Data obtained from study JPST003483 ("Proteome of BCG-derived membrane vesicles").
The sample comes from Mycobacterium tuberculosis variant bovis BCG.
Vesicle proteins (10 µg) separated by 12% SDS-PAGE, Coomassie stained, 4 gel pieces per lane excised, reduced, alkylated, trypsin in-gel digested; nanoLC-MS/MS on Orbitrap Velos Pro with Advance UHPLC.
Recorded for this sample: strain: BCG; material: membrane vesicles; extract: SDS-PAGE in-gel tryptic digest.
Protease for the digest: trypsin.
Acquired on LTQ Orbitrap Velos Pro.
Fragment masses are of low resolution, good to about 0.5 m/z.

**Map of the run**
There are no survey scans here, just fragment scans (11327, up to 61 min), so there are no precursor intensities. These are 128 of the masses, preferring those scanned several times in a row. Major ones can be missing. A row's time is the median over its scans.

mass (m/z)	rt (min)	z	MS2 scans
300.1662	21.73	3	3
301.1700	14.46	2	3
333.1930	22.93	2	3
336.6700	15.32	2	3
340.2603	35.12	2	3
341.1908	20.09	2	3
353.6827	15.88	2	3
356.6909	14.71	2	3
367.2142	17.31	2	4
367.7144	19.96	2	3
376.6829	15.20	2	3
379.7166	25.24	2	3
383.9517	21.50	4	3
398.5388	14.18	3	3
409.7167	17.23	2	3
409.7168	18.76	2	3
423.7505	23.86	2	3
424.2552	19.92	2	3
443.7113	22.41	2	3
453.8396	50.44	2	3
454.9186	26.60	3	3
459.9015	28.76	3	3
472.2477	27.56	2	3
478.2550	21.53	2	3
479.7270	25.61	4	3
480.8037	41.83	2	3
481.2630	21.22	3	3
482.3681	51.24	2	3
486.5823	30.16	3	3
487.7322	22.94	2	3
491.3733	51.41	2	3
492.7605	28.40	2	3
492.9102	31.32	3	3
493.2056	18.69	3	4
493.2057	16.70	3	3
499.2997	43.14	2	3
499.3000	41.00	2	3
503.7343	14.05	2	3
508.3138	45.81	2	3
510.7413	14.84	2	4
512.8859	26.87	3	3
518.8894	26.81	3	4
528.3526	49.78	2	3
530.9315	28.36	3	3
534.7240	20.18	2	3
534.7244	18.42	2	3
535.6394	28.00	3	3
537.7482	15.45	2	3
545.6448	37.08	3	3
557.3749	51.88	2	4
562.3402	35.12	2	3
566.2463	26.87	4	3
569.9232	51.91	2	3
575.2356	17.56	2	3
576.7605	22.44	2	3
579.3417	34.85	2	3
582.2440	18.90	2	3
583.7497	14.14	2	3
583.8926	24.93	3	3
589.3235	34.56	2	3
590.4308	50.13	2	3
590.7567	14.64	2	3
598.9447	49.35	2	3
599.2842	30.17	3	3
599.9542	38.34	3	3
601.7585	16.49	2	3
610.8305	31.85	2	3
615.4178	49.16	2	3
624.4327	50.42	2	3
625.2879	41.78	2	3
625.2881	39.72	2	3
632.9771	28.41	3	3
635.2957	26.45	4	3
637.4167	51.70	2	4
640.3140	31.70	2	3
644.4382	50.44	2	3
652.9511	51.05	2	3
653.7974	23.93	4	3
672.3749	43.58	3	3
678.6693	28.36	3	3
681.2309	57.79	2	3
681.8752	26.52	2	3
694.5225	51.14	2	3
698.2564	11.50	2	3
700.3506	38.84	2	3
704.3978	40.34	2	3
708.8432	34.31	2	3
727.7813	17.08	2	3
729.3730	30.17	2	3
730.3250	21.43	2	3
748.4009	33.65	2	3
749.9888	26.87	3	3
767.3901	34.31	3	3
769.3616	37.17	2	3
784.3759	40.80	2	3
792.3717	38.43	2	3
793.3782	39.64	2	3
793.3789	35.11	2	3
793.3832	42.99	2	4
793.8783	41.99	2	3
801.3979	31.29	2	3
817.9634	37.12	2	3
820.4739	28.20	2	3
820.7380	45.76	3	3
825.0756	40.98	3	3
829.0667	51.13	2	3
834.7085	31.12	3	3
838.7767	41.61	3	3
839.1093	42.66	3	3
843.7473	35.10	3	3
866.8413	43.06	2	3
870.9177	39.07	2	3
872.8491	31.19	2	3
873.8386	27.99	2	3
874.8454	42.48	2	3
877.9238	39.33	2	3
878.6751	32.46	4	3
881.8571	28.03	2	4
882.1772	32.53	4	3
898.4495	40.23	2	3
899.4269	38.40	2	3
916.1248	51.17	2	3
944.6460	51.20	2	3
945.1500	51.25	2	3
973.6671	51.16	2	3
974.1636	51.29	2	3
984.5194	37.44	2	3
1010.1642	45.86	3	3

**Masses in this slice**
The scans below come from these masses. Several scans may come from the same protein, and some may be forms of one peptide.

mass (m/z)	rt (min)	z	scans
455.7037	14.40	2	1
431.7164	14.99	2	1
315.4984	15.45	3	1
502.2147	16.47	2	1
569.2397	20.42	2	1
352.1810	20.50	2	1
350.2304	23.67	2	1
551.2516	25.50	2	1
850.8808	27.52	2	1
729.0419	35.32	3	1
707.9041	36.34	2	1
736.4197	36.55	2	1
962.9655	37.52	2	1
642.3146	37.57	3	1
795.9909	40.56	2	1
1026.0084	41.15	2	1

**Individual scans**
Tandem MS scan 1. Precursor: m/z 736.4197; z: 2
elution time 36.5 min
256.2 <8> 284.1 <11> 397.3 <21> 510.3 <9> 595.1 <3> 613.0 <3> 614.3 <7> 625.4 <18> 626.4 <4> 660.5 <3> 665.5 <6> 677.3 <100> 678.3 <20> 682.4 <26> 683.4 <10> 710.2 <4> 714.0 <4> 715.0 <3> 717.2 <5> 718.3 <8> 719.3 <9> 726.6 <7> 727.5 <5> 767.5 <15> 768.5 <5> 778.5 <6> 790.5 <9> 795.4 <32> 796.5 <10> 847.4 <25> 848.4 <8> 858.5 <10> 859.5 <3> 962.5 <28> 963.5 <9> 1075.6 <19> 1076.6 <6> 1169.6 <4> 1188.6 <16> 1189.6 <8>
Fragment annotation:
677.3,y5
790.5,y6 +L
847.4,y7 +G
962.5,y8 +D
1075.6,y9 +L
1188.6,y10 +L
595.1,y10^2+
284.1,b2 +(cam)-IL
397.3,b3 +L
510.3,b4 +L
625.4,b5 +D
682.4,b6 +G
795.4,b7 +L
1169.6,b10 +PNY
256.2,a2
767.5,a7
626.4,b5 M+1
678.3,y5 M+1
683.4,b6 M+1
796.5,b7 M+1
848.4,y7 M+1
963.5,y8 M+1
1076.6,y9 M+1
1189.6,y10 M+1
Peptide call: (cam)-ILLLDGLPNYQR - fair
Source protein: Bacterioferritin BfrA (bfr, P9WPQ9), if the peptide is right

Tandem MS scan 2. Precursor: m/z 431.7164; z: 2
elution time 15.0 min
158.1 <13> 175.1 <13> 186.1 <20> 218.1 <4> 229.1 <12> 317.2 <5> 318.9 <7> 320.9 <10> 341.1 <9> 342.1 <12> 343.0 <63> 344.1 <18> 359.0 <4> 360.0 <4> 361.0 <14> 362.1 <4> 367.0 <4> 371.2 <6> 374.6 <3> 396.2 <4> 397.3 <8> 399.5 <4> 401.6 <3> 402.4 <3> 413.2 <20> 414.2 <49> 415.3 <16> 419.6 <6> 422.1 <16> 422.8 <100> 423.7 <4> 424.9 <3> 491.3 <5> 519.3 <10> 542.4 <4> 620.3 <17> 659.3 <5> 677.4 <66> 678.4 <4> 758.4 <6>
Fragment annotation:
218.1,y2 +AK
317.2,y3 +V
519.3,y5 +SD
620.3,y6 +T
677.4,y7 +G
186.1,b2 +NA
659.3,y7-H2O
413.2,b5-H2O
158.1,a2
414.2,b5-NH3 or y4-H2O
422.8,precursor-H2O^2+
678.4,y7 M+1
Peptide call: NAGTSDVAK - good
Source protein: Heme uptake protein MmpL11 (mmpL11, P9WJT9)

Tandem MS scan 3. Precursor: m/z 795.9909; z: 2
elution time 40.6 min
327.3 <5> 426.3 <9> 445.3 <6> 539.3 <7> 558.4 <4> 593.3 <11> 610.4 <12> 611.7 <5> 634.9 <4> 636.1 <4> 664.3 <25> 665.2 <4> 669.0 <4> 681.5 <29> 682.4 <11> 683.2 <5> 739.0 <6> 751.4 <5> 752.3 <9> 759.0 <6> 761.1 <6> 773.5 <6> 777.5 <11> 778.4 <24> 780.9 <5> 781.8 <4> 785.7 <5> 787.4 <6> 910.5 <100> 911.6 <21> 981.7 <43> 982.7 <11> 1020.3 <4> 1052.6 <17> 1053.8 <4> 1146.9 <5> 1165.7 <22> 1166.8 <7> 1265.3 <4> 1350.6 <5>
Fragment annotation:
445.3,y5
558.4,y6 +L
910.5,y10
981.7,y11 +A
1052.6,y12 +A
1165.7,y13 +L
739.0,y16^2+ +VLV
327.3,b3 +NVL
426.3,b4 +V
539.3,b5 +L
610.4,b6 +A
681.5,b7 +A
778.4,b8 +P
1146.9,b12
593.3,b6-NH3
664.3,b7-NH3
665.2,b7-NH3 M+1
682.4,b7 M+1
911.6,y10 M+1
982.7,y11 M+1
1053.8,y12 M+1
1166.8,y13 M+1
Peptide call: NVLVLAAPLAALGGGVR - firm
Source protein: Decaprenyl-phosphate phosphoribosyltransferase (Rv3806c, P9WFR5)

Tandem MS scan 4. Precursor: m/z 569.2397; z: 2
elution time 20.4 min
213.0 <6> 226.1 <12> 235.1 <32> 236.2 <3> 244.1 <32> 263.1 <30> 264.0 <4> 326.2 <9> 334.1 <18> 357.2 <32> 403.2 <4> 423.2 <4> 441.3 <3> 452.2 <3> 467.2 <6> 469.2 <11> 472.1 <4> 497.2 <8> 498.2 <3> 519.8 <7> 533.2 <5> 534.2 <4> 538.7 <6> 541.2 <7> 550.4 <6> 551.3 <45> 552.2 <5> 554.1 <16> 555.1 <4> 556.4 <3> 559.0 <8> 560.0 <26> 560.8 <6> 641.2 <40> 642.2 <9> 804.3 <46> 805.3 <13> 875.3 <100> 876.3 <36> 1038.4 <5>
Fragment annotation:
467.2,y3 +C(cam)C(cam)K
554.1,y4 +S
641.2,y5 +S
804.3,y6 +Y
875.3,y7 +A
1038.4,y8 +Y
519.8,y8^2+
263.1,b2 +VY
334.1,b3 +A
497.2,b4 +Y
235.1,a2
469.2,a4
560.0,precursor-H2O^2+
498.2,b4 M+1
555.1,y4 M+1
642.2,y5 M+1
805.3,y6 M+1
876.3,y7 M+1
Peptide call: VYAYSSC(cam)C(cam)K - firm
Source protein: Putative secreted protein (DSJ38_18125, A0A045K965)

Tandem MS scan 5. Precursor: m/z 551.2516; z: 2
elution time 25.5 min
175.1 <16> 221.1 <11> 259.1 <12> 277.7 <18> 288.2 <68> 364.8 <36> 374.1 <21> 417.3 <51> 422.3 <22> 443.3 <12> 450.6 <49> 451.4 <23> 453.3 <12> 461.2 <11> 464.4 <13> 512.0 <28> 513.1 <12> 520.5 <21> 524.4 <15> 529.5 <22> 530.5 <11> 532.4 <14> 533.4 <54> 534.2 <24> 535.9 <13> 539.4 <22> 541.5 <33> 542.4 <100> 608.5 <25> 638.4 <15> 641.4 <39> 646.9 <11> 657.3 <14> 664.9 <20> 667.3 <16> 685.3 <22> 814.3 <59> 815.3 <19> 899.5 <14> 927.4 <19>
Fragment annotation:
175.1,y1 +R
288.2,y2 +I
417.3,y3 +E
277.7,y4^2+ +H
641.4,y5 +S
364.8,y6^2+ +S
422.3,y7^2+ +D
259.1,b2 +(pyro)-QF
374.1,b3 +D
461.2,b4 +S
685.3,b6 +SH
814.3,b7 +E
927.4,b8 +I
464.4,b8^2+
667.3,b6-H2O
657.3,a6
542.4,precursor-H2O^2+
815.3,b7 M+1
Peptide call: (pyro)-QFDSSHEIR - firm
Source protein: Heme uptake protein MmpL11 (mmpL11, P9WJT9)

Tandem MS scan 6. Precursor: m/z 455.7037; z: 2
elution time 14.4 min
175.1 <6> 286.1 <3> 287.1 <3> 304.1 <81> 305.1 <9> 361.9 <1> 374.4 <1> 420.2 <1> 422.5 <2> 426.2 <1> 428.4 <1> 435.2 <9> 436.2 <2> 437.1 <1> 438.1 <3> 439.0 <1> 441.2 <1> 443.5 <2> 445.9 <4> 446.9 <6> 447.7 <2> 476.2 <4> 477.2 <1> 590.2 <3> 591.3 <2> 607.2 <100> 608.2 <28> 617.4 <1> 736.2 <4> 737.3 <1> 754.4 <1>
Fragment annotation:
175.1,y1 +R
304.1,y2 +E
476.2,y4 +GD
435.2,b3 +RYD
607.2,b5 +GD
286.1,y2-H2O
590.2,b5-NH3
446.9,precursor-H2O^2+
436.2,b3 M+1
477.2,y4 M+1
608.2,b5 M+1
Peptide call: RYDGDER - firm
Source protein: Putative secreted protein (DSJ38_18125, A0A045K965)

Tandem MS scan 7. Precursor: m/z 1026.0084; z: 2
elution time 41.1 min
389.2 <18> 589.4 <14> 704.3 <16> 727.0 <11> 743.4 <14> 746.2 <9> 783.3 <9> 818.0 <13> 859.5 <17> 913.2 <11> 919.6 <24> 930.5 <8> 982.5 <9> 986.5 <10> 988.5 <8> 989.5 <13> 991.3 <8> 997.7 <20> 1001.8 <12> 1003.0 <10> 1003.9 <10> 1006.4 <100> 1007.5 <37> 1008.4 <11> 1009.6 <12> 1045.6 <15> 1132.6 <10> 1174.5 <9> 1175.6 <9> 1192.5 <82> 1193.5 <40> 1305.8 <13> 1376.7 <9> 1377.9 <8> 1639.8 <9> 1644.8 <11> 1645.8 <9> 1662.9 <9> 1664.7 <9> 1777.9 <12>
Fragment annotation:
389.2,y3 +DVR
589.4,y5 +SI
704.3,y6 +D
919.6,y8 +NT
1006.4,y9 +S
1192.5,y10 +W
1305.8,y11 +L
1376.7,y12 +A
859.5,b8
1045.6,b9 +W
1132.6,b10 +S
1662.9,b15
1777.9,b16 +D
988.5,y9-H2O
989.5,y9-NH3
1175.6,y10-NH3
1644.8,b15-H2O
746.2,b7 or y13^2+
1007.5,y9 M+1
1193.5,y10 M+1
1377.9,y12 M+1
Peptide call: VEALFDALWSNTDSIDVR - firm
Source protein: Probable acyl-CoA dehydrogenase FadE10 (fadE10, P9WQF7)

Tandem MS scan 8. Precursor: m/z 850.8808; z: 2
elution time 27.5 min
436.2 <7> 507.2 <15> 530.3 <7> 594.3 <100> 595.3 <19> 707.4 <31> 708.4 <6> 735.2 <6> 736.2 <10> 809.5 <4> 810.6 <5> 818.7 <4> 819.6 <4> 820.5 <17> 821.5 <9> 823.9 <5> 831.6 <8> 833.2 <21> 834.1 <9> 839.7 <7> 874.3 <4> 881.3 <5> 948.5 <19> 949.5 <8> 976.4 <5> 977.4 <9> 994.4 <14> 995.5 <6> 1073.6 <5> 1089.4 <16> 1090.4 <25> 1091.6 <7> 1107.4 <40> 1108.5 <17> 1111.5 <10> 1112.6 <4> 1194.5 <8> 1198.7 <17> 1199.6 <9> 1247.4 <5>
Fragment annotation:
436.2,y3 +M(ox)NR
507.2,y4 +A
594.3,y5 +S
707.4,y6 +I
820.5,y7 +L
948.5,y8 +Q
1111.5,y9 +Y
1198.7,y10 +S
881.3,b8
994.4,b9 +L
1107.4,b10 +I
1194.5,b11 +S
735.2,b7-H2O
976.4,b9-H2O
977.4,b9-NH3
1089.4,b10-H2O
1090.4,b10-NH3
1247.4,b12-H2O
736.2,b7-NH3 or y13^2+
595.3,y5 M+1
708.4,y6 M+1
821.5,y7 M+1
949.5,y8 M+1
995.5,b9 M+1
1091.6,b10-NH3 M+1
1108.5,b10 M+1
1112.6,y9 M+1
1199.6,y10 M+1
Peptide call: DDNSASYQLISAM(ox)NR - firm
Source protein: UPF0182 protein Rv3193c (Rv3193c, P9WFL3)

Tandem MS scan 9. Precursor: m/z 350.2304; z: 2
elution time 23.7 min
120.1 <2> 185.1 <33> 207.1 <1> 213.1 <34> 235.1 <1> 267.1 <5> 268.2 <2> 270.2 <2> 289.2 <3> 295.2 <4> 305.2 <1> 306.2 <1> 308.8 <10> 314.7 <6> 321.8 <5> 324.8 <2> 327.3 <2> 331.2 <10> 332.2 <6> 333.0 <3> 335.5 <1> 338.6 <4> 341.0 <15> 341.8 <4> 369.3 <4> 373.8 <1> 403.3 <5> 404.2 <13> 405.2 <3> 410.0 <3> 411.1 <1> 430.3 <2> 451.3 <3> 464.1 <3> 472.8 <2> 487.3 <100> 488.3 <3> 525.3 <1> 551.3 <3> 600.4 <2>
Fragment annotation:
331.2,y3 +GVR
430.3,y4 +V
487.3,y5 +G
600.4,y6 +I
213.1,b2 +VI
270.2,b3 +G
369.3,b4 +V
525.3,b6 +GV
185.1,a2
341.0,precursor-H2O^2+
488.3,y5 M+1
Peptide call: VIGVGVR - good
Source protein: Glycerol-3-phosphate dehydrogenase 2 (glpD2, P9WN79)

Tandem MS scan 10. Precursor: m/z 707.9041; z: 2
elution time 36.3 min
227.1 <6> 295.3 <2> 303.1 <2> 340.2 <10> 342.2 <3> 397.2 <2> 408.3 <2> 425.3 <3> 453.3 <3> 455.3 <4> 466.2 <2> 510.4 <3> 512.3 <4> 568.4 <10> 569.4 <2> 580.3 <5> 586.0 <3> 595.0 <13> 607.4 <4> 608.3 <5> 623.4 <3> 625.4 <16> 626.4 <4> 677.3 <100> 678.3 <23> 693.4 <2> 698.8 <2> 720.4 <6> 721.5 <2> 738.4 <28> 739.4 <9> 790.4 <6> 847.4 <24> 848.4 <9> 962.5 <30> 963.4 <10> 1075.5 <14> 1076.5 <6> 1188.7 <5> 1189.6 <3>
Fragment annotation:
303.1,y2 +QR
466.2,y3 +Y
580.3,y4 +N
677.3,y5 +P
790.4,y6 +L
847.4,y7 +G
962.5,y8 +D
1075.5,y9 +L
1188.7,y10 +L
595.0,y10^2+
227.1,b2 +IL
340.2,b3 +L
453.3,b4 +L
568.4,b5 +D
625.4,b6 +G
738.4,b7 +L
607.4,b6-H2O
608.3,b6-NH3
720.4,b7-H2O
425.3,a4
569.4,b5 M+1
626.4,b6 M+1
678.3,y5 M+1
721.5,b7-H2O M+1
739.4,b7 M+1
848.4,y7 M+1
963.4,y8 M+1
1076.5,y9 M+1
1189.6,y10 M+1
Peptide call: ILLLDGLPNYQR - firm
Source protein: Bacterioferritin BfrA (bfr, P9WPQ9)

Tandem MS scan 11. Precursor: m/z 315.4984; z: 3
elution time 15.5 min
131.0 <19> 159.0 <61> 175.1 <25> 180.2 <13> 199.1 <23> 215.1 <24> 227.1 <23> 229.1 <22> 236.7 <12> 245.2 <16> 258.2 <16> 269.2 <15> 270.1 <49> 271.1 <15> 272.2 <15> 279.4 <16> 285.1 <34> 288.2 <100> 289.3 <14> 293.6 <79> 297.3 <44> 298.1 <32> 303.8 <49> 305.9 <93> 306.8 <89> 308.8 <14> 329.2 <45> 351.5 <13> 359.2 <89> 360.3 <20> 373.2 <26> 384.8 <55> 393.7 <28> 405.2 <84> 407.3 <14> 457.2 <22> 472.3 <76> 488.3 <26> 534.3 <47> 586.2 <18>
Fragment annotation:
175.1,y1 +R
288.2,y2 +I
359.2,y3 +A
180.2,y3^2+
258.2,b5^2+
586.2,b6 +A
293.6,b6^2+
270.1,y2-H2O or b3-H2O
329.2,y6^2+ or b7^2+
360.3,y3 M+1
Peptide call: DGDLNAAIR - good
Source protein: Iron-sulfur cluster carrier protein (mrp, P9WJN7)

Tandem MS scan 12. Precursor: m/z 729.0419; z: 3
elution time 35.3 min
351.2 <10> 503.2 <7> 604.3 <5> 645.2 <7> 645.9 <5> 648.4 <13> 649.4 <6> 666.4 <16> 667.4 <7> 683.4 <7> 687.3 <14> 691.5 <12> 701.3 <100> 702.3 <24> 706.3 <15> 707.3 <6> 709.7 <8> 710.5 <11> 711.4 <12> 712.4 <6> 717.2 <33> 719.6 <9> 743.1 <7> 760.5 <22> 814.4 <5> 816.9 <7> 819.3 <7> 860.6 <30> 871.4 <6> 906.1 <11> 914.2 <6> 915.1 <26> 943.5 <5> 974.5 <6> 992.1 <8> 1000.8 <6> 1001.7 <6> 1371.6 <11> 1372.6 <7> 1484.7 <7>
Fragment annotation:
503.2,y5
604.3,y6 +T
701.3,y7 +P
351.2,y7^2+
814.4,y8 +L
943.5,y9 +E
645.2,y11^2+ +WC(cam)
709.7,y12^2+ +E
760.5,y13^2+ +T
816.9,y14^2+ +I
915.1,y16^2+ +PV
1000.8,y18^2+ +TA
666.4,b7
1371.6,b12
1484.7,b13 +L
743.1,b13^2+
914.2,b17^2+
683.4,y7-H2O
906.1,y16-H2O^2+
992.1,y18-H2O^2+
648.4,b7-H2O
649.4,b7-H2O M+1
667.4,b7 M+1
702.3,y7 M+1
1372.6,b12 M+1
Peptide call: LATAPVITEWC(cam)ELPTGSSPR - firm
Source protein: Putative secreted protein (DSJ38_18125, A0A045K965)

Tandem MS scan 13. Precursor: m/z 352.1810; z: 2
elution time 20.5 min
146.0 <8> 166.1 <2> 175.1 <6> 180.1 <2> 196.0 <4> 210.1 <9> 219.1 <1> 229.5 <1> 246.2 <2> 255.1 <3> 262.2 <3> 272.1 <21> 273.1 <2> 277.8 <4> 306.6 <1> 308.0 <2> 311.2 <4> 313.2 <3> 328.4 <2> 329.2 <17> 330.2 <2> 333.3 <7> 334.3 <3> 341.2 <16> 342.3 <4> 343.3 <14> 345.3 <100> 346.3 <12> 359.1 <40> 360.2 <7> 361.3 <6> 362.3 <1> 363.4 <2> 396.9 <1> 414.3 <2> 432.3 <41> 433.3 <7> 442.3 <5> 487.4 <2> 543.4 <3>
Fragment annotation:
175.1,y1 +R
343.3,y3 +AP
361.3,b4
432.3,b5 +A
262.2,a3
333.3,a4
272.1,b3-H2O or y2
362.3,b4 M+1
433.3,b5 M+1
Peptide call: M(ox)AAAAPR - fair; alternatively MTGAAPR - speculative
Another sequence also explains some of the peaks.

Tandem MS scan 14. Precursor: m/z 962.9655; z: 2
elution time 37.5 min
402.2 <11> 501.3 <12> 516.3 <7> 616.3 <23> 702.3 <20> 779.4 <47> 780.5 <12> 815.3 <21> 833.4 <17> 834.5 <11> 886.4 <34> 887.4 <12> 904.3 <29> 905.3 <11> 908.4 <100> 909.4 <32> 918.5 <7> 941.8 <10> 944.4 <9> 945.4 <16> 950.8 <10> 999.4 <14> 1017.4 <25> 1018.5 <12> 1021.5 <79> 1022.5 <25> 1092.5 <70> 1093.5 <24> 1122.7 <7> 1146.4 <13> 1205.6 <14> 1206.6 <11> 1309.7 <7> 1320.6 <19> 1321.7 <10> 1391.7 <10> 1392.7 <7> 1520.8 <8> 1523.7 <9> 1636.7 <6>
Fragment annotation:
402.2,y3 +LNR
501.3,y4 +V
616.3,y5 +D
779.4,y6 +Y
908.4,y7 +E
1021.5,y8 +I
1092.5,y9 +A
1205.6,y10 +L
1320.6,y11 +D
1391.7,y12 +A
1520.8,y13 +E
833.4,b7
904.3,b8 +A
1017.4,b9 +I
1146.4,b10 +E
1309.7,b11 +Y
1523.7,b13 +DV
1636.7,b14 +L
516.3,b4-H2O
702.3,b6-H2O
815.3,b7-H2O
886.4,b8-H2O
999.4,b9-H2O
780.5,y6 M+1
887.4,b8-H2O M+1
905.3,b8 M+1
909.4,y7 M+1
1018.5,b9 M+1
1022.5,y8 M+1
1093.5,y9 M+1
1206.6,y10 M+1
1321.7,y11 M+1
1392.7,y12 M+1
Peptide call: EQFEADLAIEYDVLNR - firm
Source protein: Bacterioferritin BfrA (bfr, P9WPQ9)

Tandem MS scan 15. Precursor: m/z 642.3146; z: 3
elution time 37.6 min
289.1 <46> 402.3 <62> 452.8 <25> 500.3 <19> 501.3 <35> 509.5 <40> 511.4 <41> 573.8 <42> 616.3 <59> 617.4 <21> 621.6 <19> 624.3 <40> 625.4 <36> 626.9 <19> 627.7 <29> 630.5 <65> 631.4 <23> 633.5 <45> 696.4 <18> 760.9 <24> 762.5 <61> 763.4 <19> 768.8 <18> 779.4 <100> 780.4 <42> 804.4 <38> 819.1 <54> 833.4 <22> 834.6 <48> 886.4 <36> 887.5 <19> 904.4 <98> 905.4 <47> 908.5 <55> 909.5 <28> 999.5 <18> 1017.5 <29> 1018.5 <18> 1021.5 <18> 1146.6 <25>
Same neutral mass as scan 14, in a different charge state and at about the same time. Recurring here: scan 14's b9, b10, y3, y4, y5, y6, y7 and y8.
Fragment annotation:
289.1,y2 +NR
402.3,y3 +L
501.3,y4 +V
616.3,y5 +D
779.4,y6 +Y
908.5,y7 +E
1021.5,y8 +I
511.4,y8^2+
696.4,y12^2+
760.9,y13^2+ +E
834.6,y14^2+ +F
833.4,b7
904.4,b8 +A
452.8,b8^2+
1017.5,b9 +I
509.5,b9^2+
1146.6,b10 +E
573.8,b10^2+
762.5,b13^2+ +YDV
819.1,b14^2+ +L
999.5,b9-H2O
500.3,b9-H2O^2+
617.4,y5 M+1
780.4,y6 M+1
905.4,b8 M+1
909.5,y7 M+1
1018.5,b9 M+1
Peptide call: EQFEADLAIEYDVLNR - firm
Source protein: Bacterioferritin BfrA (bfr, P9WPQ9)

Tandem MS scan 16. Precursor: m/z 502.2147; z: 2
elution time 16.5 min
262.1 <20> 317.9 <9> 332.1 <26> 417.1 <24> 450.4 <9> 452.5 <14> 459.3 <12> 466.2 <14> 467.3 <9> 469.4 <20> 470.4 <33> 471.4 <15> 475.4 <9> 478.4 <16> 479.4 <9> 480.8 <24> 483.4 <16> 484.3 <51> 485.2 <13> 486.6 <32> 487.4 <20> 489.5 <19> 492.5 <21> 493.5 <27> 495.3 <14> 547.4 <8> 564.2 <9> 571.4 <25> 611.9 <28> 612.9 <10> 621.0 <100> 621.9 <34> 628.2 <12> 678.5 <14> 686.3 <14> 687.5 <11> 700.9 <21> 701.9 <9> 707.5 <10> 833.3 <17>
Fragment annotation:
262.1,y2 +DK
686.3,y5 +M(ox)YN
833.3,y6 +M(ox)
628.2,b5
493.5,precursor-H2O^2+
Peptide call: VAM(ox)M(ox)YNDK - good
Source protein: UPF0182 protein Rv3193c (Rv3193c, P9WFL3)

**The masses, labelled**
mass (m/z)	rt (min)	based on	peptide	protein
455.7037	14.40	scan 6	RYDGDER	Putative secreted protein (A0A045K965)
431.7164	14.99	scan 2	NAGTSDVAK	mmpL11
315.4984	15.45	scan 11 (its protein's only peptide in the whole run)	DGDLNAAIR	mrp (rests on one peptide)
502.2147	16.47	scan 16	VAM(ox)M(ox)YNDK	Rv3193c
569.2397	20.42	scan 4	VYAYSSC(cam)C(cam)K	Putative secreted protein (A0A045K965)
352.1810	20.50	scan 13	M(ox)AAAAPR (uncertain)	-
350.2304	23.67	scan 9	VIGVGVR	glpD2
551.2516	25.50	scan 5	(pyro)-QFDSSHEIR	mmpL11
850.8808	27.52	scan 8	DDNSASYQLISAM(ox)NR	Rv3193c
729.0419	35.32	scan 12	LATAPVITEWC(cam)ELPTGSSPR	Putative secreted protein (A0A045K965)
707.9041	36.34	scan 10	ILLLDGLPNYQR	bfr
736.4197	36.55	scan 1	(cam)-ILLLDGLPNYQR (uncertain)	bfr, if the peptide is right
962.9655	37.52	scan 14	EQFEADLAIEYDVLNR	bfr
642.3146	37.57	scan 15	EQFEADLAIEYDVLNR	bfr
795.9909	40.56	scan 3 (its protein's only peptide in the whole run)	NVLVLAAPLAALGGGVR	Rv3806c (rests on one peptide)
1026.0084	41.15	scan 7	VEALFDALWSNTDSIDVR	fadE10

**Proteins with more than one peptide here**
- Scans 2 and 5: 2 peptides of Heme uptake protein MmpL11 (mmpL11, P9WJT9). These scans cover residues 127-135 and 399-407 of its 966 residues.
- Scans 4, 6 and 12: 3 peptides of Putative secreted protein (DSJ38_18125, A0A045K965). These scans cover residues 137-145, 207-213 and 348-367 of its 567 residues.
- Scans 8 and 16: 2 peptides of UPF0182 protein Rv3193c (Rv3193c, P9WFL3). These scans cover residues 755-769 and 871-878 of its 992 residues.
- Scans 10, 14 and 15: 2 peptides of Bacterioferritin BfrA (bfr, P9WPQ9). These scans cover residues 62-73 and 85-100 of its 159 residues. Scan 1 may belong here too.